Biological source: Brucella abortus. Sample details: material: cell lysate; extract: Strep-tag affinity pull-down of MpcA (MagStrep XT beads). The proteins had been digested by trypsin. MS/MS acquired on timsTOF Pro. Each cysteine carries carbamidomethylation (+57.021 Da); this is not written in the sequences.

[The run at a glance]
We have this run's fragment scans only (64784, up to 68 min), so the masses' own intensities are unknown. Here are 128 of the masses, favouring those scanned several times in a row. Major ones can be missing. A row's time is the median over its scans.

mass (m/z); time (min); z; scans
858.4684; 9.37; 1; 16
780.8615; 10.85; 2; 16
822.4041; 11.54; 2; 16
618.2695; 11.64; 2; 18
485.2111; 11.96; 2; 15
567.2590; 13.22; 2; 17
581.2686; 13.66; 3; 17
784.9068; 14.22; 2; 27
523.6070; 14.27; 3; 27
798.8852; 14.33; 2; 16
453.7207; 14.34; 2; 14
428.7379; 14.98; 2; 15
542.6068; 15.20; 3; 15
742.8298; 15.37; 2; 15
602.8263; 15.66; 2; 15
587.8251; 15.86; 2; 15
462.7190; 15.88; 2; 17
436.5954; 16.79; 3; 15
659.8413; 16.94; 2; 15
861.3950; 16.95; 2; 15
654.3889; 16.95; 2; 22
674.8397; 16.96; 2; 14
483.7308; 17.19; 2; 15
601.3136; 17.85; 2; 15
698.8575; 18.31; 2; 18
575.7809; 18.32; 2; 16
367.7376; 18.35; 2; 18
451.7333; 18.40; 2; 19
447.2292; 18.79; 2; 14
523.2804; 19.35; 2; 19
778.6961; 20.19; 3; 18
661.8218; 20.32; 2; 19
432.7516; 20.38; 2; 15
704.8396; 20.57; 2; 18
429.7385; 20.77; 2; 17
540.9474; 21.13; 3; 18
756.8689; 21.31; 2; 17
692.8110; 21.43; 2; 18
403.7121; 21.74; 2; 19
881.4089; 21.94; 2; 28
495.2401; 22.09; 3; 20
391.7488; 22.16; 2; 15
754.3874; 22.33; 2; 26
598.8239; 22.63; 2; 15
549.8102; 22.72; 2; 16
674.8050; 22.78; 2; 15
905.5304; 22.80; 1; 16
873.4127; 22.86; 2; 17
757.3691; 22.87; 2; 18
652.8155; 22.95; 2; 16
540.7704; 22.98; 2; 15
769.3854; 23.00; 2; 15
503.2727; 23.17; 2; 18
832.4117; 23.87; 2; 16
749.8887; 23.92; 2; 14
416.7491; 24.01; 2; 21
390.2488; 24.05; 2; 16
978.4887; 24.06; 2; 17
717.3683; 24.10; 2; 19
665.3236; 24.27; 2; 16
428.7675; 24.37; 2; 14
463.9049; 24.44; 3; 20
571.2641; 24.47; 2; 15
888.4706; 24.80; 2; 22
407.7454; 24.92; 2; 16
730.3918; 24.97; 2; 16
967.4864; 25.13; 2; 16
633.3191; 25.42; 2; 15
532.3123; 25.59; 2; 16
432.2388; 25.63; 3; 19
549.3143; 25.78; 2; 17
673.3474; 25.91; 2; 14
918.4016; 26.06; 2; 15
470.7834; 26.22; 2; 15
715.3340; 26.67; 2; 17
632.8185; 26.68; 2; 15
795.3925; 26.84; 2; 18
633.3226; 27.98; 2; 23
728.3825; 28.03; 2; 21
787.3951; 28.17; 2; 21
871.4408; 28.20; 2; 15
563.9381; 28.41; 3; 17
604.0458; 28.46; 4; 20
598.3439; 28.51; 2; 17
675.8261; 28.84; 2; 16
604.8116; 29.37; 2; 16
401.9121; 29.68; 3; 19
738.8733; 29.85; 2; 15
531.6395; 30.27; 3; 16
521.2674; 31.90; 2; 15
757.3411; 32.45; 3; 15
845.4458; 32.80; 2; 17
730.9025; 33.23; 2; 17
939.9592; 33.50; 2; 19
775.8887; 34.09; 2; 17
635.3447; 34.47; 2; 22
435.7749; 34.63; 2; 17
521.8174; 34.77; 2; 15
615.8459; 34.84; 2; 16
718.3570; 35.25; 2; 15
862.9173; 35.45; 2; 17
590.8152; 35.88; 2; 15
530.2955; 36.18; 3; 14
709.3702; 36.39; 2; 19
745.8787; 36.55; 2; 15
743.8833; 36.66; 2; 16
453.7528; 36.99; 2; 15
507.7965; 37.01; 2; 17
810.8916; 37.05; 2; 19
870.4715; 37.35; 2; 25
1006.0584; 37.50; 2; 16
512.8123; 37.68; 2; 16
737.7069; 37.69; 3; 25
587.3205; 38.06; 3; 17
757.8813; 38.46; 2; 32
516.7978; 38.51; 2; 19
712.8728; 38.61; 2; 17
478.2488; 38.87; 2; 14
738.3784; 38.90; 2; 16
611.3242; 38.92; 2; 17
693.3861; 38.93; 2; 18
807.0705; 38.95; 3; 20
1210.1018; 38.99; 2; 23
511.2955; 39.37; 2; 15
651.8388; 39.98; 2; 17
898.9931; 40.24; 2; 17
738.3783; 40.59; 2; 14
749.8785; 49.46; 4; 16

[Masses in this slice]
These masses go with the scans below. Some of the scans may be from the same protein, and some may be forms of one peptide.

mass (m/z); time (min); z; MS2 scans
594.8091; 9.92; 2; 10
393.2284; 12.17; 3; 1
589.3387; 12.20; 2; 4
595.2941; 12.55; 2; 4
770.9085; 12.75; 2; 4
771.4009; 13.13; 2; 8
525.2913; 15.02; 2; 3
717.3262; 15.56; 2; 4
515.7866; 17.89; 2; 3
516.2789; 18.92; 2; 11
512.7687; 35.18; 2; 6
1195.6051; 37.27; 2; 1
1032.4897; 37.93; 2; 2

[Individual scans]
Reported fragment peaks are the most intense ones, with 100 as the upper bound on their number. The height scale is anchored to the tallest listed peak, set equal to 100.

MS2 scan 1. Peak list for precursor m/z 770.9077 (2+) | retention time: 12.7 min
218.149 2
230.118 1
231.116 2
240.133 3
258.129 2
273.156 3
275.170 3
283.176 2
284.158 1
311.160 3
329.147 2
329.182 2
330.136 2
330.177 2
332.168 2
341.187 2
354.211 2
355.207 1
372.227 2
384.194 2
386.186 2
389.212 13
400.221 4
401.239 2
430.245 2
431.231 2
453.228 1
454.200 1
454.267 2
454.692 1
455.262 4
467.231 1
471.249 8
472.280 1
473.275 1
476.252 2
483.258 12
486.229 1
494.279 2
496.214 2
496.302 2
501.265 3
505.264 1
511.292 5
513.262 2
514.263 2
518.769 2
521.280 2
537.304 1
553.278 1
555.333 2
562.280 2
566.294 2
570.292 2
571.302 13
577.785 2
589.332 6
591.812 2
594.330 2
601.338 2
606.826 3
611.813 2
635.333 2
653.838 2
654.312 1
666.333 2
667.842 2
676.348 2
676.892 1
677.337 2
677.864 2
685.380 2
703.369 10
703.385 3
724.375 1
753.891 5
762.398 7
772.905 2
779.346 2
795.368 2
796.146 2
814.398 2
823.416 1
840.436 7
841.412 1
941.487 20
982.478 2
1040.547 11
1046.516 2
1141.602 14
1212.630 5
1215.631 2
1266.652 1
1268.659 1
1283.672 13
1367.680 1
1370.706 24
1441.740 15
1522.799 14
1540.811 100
Rank 1: VASAATVTHNTVNGAK
Match confidence: secure
Other contenders: none close
Peak annotations: {"y2+": 218.149, "b3-H2O+": 240.133, "y3+": 275.170, "b4+": 329.182, "a5+": 372.227, "y4+": 389.212, "b5+": 400.221, "y9++": 471.249, "a6+": 473.275, "b6-H2O+": 483.258, "b6+": 501.265, "y11++": 571.302, "y6+": 589.332, "y12++": 606.826, "y14-NH3++": 677.337, "y7+": 703.369, "p-NH3++": 762.398, "y8-NH3+": 823.416, "y8+": 840.436, "y9+": 941.487, "y10+": 1040.547, "y11+": 1141.602, "y12+": 1212.630, "b13+": 1266.652, "y13+": 1283.672, "y14+": 1370.706, "y15+": 1441.740, "p+": 1540.811}

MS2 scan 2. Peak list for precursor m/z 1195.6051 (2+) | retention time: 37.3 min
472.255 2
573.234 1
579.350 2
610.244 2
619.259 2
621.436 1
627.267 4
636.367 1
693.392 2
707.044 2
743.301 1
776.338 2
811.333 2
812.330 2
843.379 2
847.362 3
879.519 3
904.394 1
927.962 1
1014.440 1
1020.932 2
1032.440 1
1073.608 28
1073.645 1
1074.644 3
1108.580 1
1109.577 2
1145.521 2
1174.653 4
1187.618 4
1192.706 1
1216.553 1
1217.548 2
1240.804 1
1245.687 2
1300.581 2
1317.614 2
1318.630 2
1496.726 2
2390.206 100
Rank 1: SSPTNMASAGGAIATPPSVGGAYVVK
Match confidence: probable
Other contenders: none close
Peak annotations: {"y5+": 579.350, "y6+": 636.367, "y7+": 693.392, "b8+": 776.338, "b9+": 847.362, "b10+": 904.394, "b12-H2O+": 1014.440, "b12+": 1032.440, "y11+": 1073.608, "y24++": 1108.580, "b13+": 1145.521, "y12+": 1174.653, "b14+": 1216.553, "y13+": 1245.687, "b15-NH3+": 1300.581, "b15+": 1317.614, "p+": 2390.206}

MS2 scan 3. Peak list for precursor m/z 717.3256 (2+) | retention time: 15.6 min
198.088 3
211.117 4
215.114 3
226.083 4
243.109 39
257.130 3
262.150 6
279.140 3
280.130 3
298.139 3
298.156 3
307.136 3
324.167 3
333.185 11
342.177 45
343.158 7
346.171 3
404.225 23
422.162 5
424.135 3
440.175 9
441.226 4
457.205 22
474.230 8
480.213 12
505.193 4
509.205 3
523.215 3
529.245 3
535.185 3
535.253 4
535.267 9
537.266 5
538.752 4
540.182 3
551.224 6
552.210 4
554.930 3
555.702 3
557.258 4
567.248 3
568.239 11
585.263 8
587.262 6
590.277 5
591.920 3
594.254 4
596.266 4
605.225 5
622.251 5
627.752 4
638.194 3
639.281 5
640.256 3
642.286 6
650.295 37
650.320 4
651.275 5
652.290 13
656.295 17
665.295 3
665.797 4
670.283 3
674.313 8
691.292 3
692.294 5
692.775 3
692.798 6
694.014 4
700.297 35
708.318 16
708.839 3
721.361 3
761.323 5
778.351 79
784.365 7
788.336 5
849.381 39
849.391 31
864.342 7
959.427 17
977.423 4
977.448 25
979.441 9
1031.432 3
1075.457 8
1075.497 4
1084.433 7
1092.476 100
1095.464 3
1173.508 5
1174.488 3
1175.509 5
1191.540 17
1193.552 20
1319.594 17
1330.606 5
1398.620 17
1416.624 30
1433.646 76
Rank 1: NQVDQAQDMAASR
Match confidence: secure
Other contenders: none close
Peak annotations: {"a2+": 215.114, "b2-NH3+": 226.083, "b2+": 243.109, "y2+": 262.150, "b3-H2O+": 324.167, "y3+": 333.185, "b3+": 342.177, "int. QVD": 343.158, "y4+": 404.225, "b4-NH3+": 440.175, "b4+": 457.205, "y5+": 535.267, "b5-H2O+": 567.248, "b5-NH3+": 568.239, "b5+": 585.263, "y11-H2O++": 587.262, "b6-NH3+": 639.281, "y6+": 650.295, "b6+": 656.295, "p-H2O++": 708.318, "y7-NH3+": 761.323, "y7+": 778.351, "b7+": 784.365, "y8+": 849.391, "y9-H2O+": 959.427, "y9+": 977.448, "y10-NH3+": 1075.457, "b10-NH3+": 1084.433, "y10+": 1092.476, "y11+": 1191.540, "y12+": 1319.594, "p+": 1433.646}

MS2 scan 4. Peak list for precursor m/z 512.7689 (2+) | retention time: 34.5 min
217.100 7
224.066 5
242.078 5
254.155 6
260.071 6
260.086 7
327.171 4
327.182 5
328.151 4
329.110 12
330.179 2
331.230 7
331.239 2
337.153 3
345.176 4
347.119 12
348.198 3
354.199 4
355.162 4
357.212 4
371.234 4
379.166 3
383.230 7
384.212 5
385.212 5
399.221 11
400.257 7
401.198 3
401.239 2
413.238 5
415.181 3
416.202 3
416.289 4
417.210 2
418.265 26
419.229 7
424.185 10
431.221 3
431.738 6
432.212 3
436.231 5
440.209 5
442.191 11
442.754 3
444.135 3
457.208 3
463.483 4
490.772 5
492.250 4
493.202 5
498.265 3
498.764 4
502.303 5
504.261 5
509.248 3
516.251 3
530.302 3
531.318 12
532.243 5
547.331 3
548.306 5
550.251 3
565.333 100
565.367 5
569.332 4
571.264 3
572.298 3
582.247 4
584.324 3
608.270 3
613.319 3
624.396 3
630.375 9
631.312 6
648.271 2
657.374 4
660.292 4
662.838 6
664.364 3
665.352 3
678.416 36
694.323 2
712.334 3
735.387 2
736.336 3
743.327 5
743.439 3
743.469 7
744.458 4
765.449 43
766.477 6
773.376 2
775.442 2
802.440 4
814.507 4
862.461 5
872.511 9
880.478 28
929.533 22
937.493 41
Rank 1: SGDSLFSIAK
Match confidence: secure
Other contenders: none close
Peak annotations: {"b3-H2O+": 242.078, "b3+": 260.086, "b4-H2O+": 329.110, "y3+": 331.230, "b4+": 347.119, "y7++": 383.230, "y4-H2O+": 400.257, "y4-NH3+": 401.239, "y4+": 418.265, "int. FSIA": 419.229, "y8-H2O++": 431.738, "b5-H2O+": 442.191, "p-NH3++": 504.261, "y5-NH3+": 548.306, "y5+": 565.333, "y6+": 678.416, "y7+": 765.449, "y8-H2O+": 862.461, "y8+": 880.478, "y9+": 937.493}

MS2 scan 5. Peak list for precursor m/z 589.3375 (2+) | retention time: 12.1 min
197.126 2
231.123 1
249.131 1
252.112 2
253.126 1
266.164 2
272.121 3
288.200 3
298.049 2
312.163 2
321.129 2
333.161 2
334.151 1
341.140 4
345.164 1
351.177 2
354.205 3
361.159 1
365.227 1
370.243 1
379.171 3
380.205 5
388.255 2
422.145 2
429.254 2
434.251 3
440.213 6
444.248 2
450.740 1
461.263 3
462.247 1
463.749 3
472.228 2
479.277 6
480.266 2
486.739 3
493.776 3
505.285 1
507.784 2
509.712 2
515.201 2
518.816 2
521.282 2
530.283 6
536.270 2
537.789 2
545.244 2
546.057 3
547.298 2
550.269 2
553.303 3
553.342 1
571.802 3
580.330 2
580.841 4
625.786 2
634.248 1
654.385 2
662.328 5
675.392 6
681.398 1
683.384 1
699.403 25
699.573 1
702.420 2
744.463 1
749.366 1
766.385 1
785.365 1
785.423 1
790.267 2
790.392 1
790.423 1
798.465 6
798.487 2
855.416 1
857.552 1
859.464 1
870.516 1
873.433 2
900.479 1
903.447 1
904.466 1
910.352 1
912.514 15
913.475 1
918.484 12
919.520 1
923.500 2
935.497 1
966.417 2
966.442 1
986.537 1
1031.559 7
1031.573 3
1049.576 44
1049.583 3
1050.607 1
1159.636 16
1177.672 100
Rank 1: KHNVPVDQLK
Match confidence: secure
Other contenders: none close
Peak annotations: {"b2-NH3+": 249.131, "b2+": 266.164, "int. HNV": 351.177, "y3-H2O+": 370.243, "b3+": 380.205, "y3+": 388.255, "int. PVDQ": 440.213, "b8-H2O++": 450.740, "b4-H2O+": 461.263, "b4-NH3+": 462.247, "b4+": 479.277, "p-H2O++": 580.330, "b6+": 675.392, "y6-H2O+": 681.398, "y6+": 699.403, "b7+": 790.423, "y7+": 798.465, "b8-H2O+": 900.479, "y8+": 912.514, "b8+": 918.484, "b9+": 1031.559, "y9+": 1049.576, "p+": 1177.672}

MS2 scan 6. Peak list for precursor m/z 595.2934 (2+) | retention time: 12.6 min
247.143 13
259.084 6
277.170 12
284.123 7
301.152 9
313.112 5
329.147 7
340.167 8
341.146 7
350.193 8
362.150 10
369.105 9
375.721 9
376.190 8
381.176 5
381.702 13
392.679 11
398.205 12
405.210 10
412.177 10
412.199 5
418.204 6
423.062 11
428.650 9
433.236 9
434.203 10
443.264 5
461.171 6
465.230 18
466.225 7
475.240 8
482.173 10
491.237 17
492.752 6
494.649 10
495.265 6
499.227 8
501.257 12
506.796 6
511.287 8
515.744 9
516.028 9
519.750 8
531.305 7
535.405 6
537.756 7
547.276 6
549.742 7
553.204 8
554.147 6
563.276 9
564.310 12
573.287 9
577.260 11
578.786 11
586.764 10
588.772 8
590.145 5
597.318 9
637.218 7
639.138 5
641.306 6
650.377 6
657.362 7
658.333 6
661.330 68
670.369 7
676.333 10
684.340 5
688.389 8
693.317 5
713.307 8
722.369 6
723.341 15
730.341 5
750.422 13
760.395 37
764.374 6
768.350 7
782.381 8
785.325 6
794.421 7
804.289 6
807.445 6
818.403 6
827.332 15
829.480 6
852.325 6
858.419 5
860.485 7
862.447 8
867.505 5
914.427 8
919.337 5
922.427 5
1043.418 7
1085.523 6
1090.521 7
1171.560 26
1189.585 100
Rank 1: VN[Deamidated]NTVNAAETR
Match confidence: probable
Other contenders: VNN[Deamidated]TVNAAETR [outside chance]
The peaks do not settle the modification site.
Peak annotations for the leading candidate: {"a3+": 301.152, "b3+": 329.147, "y3+": 405.210, "y6+": 661.330, "y7+": 760.395, "b8-NH3+": 768.350, "b9+": 914.427, "y10+": 1090.521, "p+": 1189.585}

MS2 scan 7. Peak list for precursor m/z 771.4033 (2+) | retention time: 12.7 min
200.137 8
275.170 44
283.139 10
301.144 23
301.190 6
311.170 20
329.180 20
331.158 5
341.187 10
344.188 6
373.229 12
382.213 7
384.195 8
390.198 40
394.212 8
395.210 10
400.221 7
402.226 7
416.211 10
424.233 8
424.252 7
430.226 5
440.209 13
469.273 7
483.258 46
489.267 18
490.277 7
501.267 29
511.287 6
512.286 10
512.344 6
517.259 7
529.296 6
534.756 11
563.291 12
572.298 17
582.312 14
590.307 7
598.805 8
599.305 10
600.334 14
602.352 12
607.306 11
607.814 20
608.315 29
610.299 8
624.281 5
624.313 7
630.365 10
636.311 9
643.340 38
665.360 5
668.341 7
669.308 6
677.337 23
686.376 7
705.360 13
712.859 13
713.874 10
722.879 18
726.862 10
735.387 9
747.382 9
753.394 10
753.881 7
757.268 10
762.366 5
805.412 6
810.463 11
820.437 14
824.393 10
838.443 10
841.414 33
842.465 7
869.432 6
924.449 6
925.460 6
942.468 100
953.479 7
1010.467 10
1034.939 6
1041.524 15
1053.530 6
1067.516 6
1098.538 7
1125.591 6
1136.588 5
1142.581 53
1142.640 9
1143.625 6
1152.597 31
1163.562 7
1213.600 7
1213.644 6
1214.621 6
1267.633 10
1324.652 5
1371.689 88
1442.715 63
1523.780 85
Compared with scan 1, this peptide measures about 0.99 Da heavier. Recurring here: scan 1's b4+, b5+, b6+ and y3+. Moved by the same mass: that scan's b13+ to 1267.633, y4+ to 390.198, y8+ to 841.414, y9+ to 942.468, y10+ to 1041.524.
Rank 1: VASAATVTHNTVN[Deamidated]GAK
Match confidence: secure
Other contenders: none close
Peak annotations: {"y2-H2O+": 200.137, "y3+": 275.170, "b4-H2O+": 311.170, "b4+": 329.180, "int. SAAT": 331.158, "b5-H2O+": 382.213, "y4+": 390.198, "b5+": 400.221, "b6-H2O+": 483.258, "y5+": 489.267, "b6+": 501.267, "y11-NH3++": 563.291, "y6-H2O+": 572.298, "y6+": 590.307, "y12-NH3++": 598.805, "y12-NH3++ iso1": 599.305, "b7+": 600.334, "y12++": 607.306, "y14-H2O++": 677.337, "y15-H2O++": 712.859, "b9-H2O+": 820.437, "y8-NH3+": 824.393, "b9+": 838.443, "y8+": 841.414, "y9-H2O+": 924.449, "y9-H2O+ iso1": 925.460, "y9+": 942.468, "y10+": 1041.524, "b11+": 1053.530, "y11+": 1142.581, "b12+": 1152.597, "y12+": 1213.600, "b13+": 1267.633, "b14+": 1324.652, "y14+": 1371.689, "y15+": 1442.715}

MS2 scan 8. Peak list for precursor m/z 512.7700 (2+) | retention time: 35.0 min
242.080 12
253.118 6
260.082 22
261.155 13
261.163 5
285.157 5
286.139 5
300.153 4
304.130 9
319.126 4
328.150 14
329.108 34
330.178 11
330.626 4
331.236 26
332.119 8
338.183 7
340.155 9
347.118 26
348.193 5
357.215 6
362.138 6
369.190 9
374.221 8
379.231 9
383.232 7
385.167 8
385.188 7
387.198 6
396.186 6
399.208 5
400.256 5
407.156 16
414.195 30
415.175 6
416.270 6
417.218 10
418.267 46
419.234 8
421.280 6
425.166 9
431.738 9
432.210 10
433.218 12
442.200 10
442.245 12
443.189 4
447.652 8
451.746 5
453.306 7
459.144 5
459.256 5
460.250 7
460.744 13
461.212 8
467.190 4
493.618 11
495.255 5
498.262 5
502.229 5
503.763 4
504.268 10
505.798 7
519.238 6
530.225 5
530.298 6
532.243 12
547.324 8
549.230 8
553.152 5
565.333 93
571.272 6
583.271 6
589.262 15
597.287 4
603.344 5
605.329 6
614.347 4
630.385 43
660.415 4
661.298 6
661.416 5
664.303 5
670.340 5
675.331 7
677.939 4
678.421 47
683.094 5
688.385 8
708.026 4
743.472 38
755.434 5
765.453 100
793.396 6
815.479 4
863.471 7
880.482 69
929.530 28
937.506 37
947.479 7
The same precursor as scan 4 and at about the same time. Recurring here: that scan's y3+, y4+, y5+, y6+, y7+, y7++, y8+ and y9+.
Rank 1: SGDSLFSIAK
Match confidence: secure
Other contenders: none close
Peak annotations: {"b3-H2O+": 242.080, "int. LF": 261.163, "a4+": 319.126, "b4-H2O+": 329.108, "y3+": 331.236, "b4+": 347.118, "int. SLF": 348.193, "y7-H2O++": 374.221, "y7++": 383.232, "y4-H2O+": 400.256, "y4+": 418.267, "y8-H2O++": 431.738, "b5-H2O+": 442.200, "y9-H2O++": 460.250, "y9-NH3++": 460.744, "p-H2O++": 503.763, "y5-H2O+": 547.324, "y5+": 565.333, "b6-H2O+": 589.262, "y6-H2O+": 660.415, "y6+": 678.421, "y7+": 765.453, "y8+": 880.482, "y9+": 937.506}

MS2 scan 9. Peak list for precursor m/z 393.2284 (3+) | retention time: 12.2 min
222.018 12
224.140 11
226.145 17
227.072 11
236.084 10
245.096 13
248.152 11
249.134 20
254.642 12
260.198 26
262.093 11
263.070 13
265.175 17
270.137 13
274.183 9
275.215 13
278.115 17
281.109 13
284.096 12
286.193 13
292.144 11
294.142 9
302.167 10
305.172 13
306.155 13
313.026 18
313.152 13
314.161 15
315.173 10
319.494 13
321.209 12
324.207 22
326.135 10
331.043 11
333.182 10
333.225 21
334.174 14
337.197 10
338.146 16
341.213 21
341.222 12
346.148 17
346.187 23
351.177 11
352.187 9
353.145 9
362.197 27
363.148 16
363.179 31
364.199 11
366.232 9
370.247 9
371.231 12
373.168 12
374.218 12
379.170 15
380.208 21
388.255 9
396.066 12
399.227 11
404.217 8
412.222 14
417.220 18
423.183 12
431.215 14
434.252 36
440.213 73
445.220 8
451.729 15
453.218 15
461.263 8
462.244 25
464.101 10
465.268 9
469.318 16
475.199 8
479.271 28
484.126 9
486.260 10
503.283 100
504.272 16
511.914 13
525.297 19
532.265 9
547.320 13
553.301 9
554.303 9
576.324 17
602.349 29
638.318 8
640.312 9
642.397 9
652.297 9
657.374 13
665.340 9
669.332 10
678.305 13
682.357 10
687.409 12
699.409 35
Same neutral mass as scan 5, at another charge and at about the same time. Recurring here: that scan's b3+, b4+, y3+ and y6+.
Rank 1: KHNVPVDQLK
Match confidence: secure
Other contenders: none close
Peak annotations: {"b2-H2O+": 248.152, "b2-NH3+": 249.134, "y2+": 260.198, "int. HNV": 351.177, "b3-H2O+": 362.197, "b3-NH3+": 363.179, "y3-H2O+": 370.247, "y3-NH3+": 371.231, "b3+": 380.208, "y3+": 388.255, "int. PVDQ": 440.213, "b4-H2O+": 461.263, "b4-NH3+": 462.244, "b4+": 479.271, "y4-NH3+": 486.260, "y4+": 503.283, "y9++": 525.297, "int. PVDQL": 553.301, "b5+": 576.324, "y5+": 602.349, "b6-H2O+": 657.374, "y6+": 699.409}

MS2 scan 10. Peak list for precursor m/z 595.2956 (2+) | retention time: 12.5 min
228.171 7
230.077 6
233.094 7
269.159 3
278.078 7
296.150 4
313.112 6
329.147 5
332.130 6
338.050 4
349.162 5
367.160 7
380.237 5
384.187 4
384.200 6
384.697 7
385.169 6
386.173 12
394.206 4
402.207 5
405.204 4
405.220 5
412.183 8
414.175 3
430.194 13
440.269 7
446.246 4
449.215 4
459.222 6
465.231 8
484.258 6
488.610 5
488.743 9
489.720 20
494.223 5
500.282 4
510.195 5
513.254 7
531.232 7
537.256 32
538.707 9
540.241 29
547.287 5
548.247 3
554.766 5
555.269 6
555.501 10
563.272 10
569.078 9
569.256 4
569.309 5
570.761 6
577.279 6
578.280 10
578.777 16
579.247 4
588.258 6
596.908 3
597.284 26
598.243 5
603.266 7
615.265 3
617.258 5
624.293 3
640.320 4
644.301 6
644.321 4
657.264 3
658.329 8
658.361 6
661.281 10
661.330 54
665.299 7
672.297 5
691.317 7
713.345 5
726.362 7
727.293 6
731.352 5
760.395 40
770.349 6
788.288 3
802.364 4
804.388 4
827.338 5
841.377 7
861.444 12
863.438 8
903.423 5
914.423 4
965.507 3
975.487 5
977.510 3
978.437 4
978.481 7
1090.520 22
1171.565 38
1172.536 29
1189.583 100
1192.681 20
The same precursor as scan 6 and at about the same time. Shared peaks include scan 6's b3+, b9+, y3+, y6+, y7+ and y10+.
Rank 1: VN[Deamidated]NTVNAAETR
Match confidence: secure
Other contenders: none close
Peak annotations: {"b3+": 329.147, "y3+": 405.204, "b4-H2O+": 412.183, "b4+": 430.194, "y4-NH3+": 459.222, "y10-NH3++": 537.256, "y5+": 547.287, "y6-NH3+": 644.301, "y6+": 661.330, "y7+": 760.395, "y8+": 861.444, "b9+": 914.423, "y9+": 975.487, "y10+": 1090.520, "p+": 1189.583}

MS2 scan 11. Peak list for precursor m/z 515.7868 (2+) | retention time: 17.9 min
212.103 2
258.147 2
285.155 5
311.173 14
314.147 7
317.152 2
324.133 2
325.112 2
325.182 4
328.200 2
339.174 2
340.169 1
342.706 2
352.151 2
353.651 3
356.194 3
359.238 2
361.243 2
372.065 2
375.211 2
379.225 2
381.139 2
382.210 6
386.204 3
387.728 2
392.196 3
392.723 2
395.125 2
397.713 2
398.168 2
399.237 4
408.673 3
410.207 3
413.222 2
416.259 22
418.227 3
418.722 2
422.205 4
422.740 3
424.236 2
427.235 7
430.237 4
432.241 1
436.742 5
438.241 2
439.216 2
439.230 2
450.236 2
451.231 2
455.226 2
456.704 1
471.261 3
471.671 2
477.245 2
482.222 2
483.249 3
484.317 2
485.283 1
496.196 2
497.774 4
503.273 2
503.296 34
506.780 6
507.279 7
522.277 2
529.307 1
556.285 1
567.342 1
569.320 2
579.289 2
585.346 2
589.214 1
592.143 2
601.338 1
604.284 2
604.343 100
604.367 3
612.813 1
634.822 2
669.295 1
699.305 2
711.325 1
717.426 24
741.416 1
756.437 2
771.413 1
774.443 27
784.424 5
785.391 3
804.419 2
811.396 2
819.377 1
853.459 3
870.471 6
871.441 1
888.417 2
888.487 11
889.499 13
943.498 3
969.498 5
Rank 1: AANGLTSGAIR
Match confidence: secure
Other contenders: none close
Peak annotations: {"int. NGL": 285.155, "b4+": 314.147, "int. ANGL": 356.194, "y3+": 359.238, "int. NGLT": 386.204, "y8++": 387.728, "y4-NH3+": 399.237, "b5-NH3+": 410.207, "y4+": 416.259, "b5+": 427.235, "y10-H2O++": 471.261, "y5-H2O+": 485.283, "y5+": 503.296, "p-H2O++": 506.780, "p-NH3++": 507.279, "y6+": 604.343, "y7+": 717.426, "y8-H2O+": 756.437, "y8+": 774.443, "y9-H2O+": 870.471, "y9+": 888.487}

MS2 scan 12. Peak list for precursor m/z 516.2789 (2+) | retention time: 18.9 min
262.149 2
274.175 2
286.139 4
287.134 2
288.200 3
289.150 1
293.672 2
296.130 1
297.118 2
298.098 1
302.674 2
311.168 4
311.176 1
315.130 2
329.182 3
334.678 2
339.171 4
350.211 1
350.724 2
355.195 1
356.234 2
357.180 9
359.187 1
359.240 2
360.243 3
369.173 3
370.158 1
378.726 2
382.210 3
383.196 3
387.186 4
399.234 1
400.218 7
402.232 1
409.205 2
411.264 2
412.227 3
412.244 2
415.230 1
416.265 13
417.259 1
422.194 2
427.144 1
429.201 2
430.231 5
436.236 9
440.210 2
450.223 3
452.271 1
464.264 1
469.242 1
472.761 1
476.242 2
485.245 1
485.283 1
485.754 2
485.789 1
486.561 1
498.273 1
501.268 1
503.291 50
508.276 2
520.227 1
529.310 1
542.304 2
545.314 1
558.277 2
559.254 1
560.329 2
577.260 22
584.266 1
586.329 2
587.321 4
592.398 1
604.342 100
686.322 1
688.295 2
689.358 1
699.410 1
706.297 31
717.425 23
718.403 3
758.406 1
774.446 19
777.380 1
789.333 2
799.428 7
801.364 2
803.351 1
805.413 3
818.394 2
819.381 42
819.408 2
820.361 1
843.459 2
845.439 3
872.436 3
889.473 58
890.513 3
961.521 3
Against scan 11, this peptide measures about 0.98 Da heavier. Shared peaks include scan 11's y3+, y4+, y5+, y6+, y7+ and y8+. Moved by the same mass: that scan's b4+ to 315.130, y9+ to 889.473.
Rank 1: AAN[Deamidated]GLTSGAIR
Match confidence: secure
Other contenders: none close
Peak annotations: {"int. N[Deamidated]GL": 286.139, "a4+": 287.134, "y2+": 288.200, "y6-H2O++": 293.672, "b4-H2O+": 297.118, "b4-NH3+": 298.098, "y6++": 302.674, "b4+": 315.130, "int. SGAI": 329.182, "y7-H2O++": 350.211, "y3+": 359.240, "y8-H2O++": 378.726, "int. N[Deamidated]GLT": 387.186, "y4-NH3+": 399.234, "y4+": 416.265, "y9-H2O++": 436.236, "y5-H2O+": 485.283, "y5+": 503.291, "y6-H2O+": 586.329, "y6-NH3+": 587.321, "y6+": 604.342, "y7-H2O+": 699.410, "y7+": 717.425, "y8+": 774.446, "y9-NH3+": 872.436, "y9+": 889.473}

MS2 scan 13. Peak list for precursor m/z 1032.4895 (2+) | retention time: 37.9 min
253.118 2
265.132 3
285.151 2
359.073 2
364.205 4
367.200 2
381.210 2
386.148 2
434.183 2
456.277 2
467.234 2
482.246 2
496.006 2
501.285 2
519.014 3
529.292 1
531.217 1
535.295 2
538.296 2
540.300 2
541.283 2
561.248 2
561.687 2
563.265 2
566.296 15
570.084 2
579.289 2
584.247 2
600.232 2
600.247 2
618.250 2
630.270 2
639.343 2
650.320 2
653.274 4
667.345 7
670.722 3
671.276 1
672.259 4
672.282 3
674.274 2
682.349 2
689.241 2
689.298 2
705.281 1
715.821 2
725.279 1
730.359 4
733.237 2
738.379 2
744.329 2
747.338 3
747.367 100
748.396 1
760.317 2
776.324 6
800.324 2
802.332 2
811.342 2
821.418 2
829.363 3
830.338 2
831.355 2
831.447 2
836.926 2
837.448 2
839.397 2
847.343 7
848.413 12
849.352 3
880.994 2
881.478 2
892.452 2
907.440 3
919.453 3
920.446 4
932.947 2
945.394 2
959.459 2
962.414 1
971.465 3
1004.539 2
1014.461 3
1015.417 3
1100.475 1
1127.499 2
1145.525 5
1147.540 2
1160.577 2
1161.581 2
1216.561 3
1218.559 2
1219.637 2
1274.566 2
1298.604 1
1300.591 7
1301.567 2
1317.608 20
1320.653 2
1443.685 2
Against scan 2, this peptide measures about 326.23 Da lighter. The peaks in common include that scan's b8+, b13+, b14+ and b15+. Moved by the same mass: that scan's y5+ to 253.118 (y2+ here), y11+ to 747.367 (y8+ here), y12+ to 848.413 (y9+ here), y13+ to 919.453 (y10+ here).
Rank 1: SSPTNMASAGGAIATPPSVGGAY
Match confidence: probable
Other contenders: none close
Peak annotations: {"y2+": 253.118, "int. ATPP": 367.200, "int. PPSV": 381.210, "b6-H2O+": 600.247, "b6+": 618.250, "y7+": 650.320, "b7-H2O+": 671.276, "b7-NH3+": 672.259, "b7+": 689.298, "y8+": 747.367, "b8+": 776.324, "b9-NH3+": 830.338, "y9+": 848.413, "y10+": 919.453, "b12-NH3+": 1015.417, "b13+": 1145.525, "b14+": 1216.561, "b15-NH3+": 1300.591, "b15+": 1317.608}

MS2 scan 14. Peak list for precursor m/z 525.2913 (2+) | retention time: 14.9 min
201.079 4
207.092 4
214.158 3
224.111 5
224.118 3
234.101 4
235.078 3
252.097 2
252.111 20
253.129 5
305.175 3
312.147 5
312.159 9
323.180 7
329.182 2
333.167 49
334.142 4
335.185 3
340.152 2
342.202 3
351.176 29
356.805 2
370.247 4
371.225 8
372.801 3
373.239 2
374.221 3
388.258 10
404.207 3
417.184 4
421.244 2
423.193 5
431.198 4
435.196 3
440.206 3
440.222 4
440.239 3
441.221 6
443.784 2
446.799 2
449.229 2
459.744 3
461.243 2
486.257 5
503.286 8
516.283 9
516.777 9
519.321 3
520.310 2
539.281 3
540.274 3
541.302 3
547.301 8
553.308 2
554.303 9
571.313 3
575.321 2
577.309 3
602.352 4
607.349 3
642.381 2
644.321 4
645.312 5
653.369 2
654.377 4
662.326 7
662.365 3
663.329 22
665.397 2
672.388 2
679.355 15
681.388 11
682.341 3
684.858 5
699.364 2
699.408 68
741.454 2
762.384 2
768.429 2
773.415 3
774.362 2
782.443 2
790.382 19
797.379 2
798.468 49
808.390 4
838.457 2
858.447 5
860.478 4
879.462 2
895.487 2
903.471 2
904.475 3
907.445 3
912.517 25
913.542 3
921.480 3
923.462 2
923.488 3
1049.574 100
Compared with scan 5, the neutral mass is about 128.09 Da lighter. Shared peaks include scan 5's y3+, y6+, y7+ and y8+. Shifted by that mass: that scan's b3+ to 252.111 (b2+ here), b4+ to 351.176 (b3+ here), b6+ to 547.301 (b5+ here), b7+ to 662.326 (b6+ here), b8+ to 790.382 (b7+ here).
Rank 1: HNVPVDQLK
Match confidence: secure
Other contenders: none close
Peak annotations: {"a2+": 224.111, "b2-H2O+": 234.101, "b2-NH3+": 235.078, "b2+": 252.111, "int. PVD": 312.159, "a3+": 323.180, "b3-H2O+": 333.167, "b3+": 351.176, "y3-H2O+": 370.247, "y3-NH3+": 371.225, "y3+": 388.258, "b4-NH3+": 431.198, "y4-NH3+": 486.257, "y4+": 503.286, "p-H2O++": 516.283, "p-NH3++": 516.777, "b5+": 547.301, "y5+": 602.352, "b6-H2O+": 644.321, "b6+": 662.326, "y6-H2O+": 681.388, "y6+": 699.408, "b7+": 790.382, "y7+": 798.468, "y8-NH3+": 895.487, "b8+": 903.471, "y8+": 912.517, "p+": 1049.574}

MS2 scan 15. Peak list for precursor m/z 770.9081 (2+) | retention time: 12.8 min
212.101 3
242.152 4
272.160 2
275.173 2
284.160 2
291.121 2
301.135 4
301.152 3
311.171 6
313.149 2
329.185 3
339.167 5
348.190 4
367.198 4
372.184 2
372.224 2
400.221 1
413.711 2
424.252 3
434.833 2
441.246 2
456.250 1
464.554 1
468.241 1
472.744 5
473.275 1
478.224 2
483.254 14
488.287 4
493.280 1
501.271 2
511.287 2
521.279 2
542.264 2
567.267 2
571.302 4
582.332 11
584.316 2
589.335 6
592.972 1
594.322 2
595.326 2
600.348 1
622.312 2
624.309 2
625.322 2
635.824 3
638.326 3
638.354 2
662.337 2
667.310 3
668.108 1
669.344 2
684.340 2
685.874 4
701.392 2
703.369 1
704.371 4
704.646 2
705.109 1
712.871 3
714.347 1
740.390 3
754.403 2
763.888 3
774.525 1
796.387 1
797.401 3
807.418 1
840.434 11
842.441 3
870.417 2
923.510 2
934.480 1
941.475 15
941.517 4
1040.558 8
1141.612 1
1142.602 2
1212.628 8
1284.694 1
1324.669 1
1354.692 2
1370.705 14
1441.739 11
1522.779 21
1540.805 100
Same precursor as scan 1 and at about the same time. The peaks in common include scan 1's y8+, y9+, y10+, y11+, y11++, y12+, y14+ and y15+.
Rank 1: VASAATVTHNTVNGAK
Match confidence: secure
Other contenders: none close
Peak annotations: {"int. ATV": 272.160, "y3+": 275.173, "int. ASAA": 301.152, "b4-H2O+": 311.171, "b4+": 329.185, "y4-NH3+": 372.184, "a5+": 372.224, "b5+": 400.221, "b10-NH3++": 468.241, "a6+": 473.275, "b6-H2O+": 483.254, "y5+": 488.287, "b6+": 501.271, "y11++": 571.302, "b7-H2O+": 582.332, "y6+": 589.335, "b13-NH3++": 625.322, "b14++": 662.337, "b8+": 701.392, "y7+": 703.369, "y15-NH3++": 712.871, "y8+": 840.434, "b10-H2O+": 934.480, "y9+": 941.475, "y10+": 1040.558, "y11+": 1141.612, "y12+": 1212.628, "y14+": 1370.705, "y15+": 1441.739, "p+": 1540.805}

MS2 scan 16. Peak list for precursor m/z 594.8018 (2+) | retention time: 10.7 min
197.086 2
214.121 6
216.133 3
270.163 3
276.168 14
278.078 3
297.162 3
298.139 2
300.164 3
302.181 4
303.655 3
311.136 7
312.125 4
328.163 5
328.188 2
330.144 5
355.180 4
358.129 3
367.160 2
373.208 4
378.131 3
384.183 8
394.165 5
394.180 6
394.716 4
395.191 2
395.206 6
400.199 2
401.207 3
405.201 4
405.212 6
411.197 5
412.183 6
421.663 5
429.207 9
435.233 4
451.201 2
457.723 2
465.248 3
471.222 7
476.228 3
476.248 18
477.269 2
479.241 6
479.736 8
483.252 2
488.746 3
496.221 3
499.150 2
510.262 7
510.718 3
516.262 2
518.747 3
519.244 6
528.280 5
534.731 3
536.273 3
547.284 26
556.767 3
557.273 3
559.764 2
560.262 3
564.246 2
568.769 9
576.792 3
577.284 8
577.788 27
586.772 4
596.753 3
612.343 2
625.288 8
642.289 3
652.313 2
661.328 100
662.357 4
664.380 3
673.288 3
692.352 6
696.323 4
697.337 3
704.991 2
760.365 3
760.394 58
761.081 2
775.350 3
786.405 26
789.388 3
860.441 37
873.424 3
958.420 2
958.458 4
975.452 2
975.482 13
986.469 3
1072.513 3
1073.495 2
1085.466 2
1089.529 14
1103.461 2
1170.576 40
Relative to scan 6, the neutral mass is about 0.98 Da lighter. The peaks in common include scan 6's y3+, y6+ and y7+. Shifted by that mass: scan 6's b3+ to 328.163, y10+ to 1089.529.
Rank 1: VNNTVNAAETR
Match confidence: secure
Other contenders: none close
Peak annotations: {"b2+": 214.121, "y2+": 276.168, "a3+": 300.164, "b3-NH3+": 311.136, "b3+": 328.163, "int. NNT": 330.144, "y3+": 405.212, "b4-H2O+": 411.197, "b4-NH3+": 412.183, "b4+": 429.207, "y4+": 476.248, "y9-H2O++": 479.241, "y9-NH3++": 479.736, "b5-H2O+": 510.262, "b5+": 528.280, "y5+": 547.284, "b6-NH3+": 625.288, "y6+": 661.328, "b7-NH3+": 696.323, "y7+": 760.394, "y9-NH3+": 958.458, "y9+": 975.482, "y10-NH3+": 1072.513, "y10+": 1089.529}

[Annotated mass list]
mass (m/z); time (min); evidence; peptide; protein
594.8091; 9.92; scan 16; VNNTVNAAETR; Peptidase, M23/M37 family (Q57DL9)
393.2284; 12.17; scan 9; KHNVPVDQLK; Peptidase, M23/M37 family (Q57DL9)
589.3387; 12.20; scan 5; KHNVPVDQLK; Peptidase, M23/M37 family (Q57DL9)
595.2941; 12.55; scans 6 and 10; VN[Deamidated]NTVNAAETR; Peptidase, M23/M37 family (Q57DL9)
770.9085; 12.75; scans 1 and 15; VASAATVTHNTVNGAK; Peptidase, M23/M37 family (Q57DL9)
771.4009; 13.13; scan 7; VASAATVTHNTVN[Deamidated]GAK; Peptidase, M23/M37 family (Q57DL9)
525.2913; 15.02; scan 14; HNVPVDQLK; Peptidase, M23/M37 family (Q57DL9)
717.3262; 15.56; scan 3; NQVDQAQDMAASR; Peptidase, M23/M37 family (Q57DL9)
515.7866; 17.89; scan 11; AANGLTSGAIR; Peptidase, M23/M37 family (Q57DL9)
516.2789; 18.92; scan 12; AAN[Deamidated]GLTSGAIR; Peptidase, M23/M37 family (Q57DL9)
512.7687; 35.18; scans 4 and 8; SGDSLFSIAK; Peptidase, M23/M37 family (Q57DL9)
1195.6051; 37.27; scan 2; SSPTNMASAGGAIATPPSVGGAYVVK; Peptidase, M23/M37 family (Q57DL9)
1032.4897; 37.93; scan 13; SSPTNMASAGGAIATPPSVGGAY; Peptidase, M23/M37 family (Q57DL9)

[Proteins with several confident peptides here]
- Scans 1, 2, 3, 4, 5, 6, 7, 8, 9, 10, 11, 12, 13, 14, 15 and 16: 9 peptides of Peptidase, M23/M37 family (BruAb1_0900, Q57DL9). These scans cover residues 101-140 and 176-232 of its 427 residues.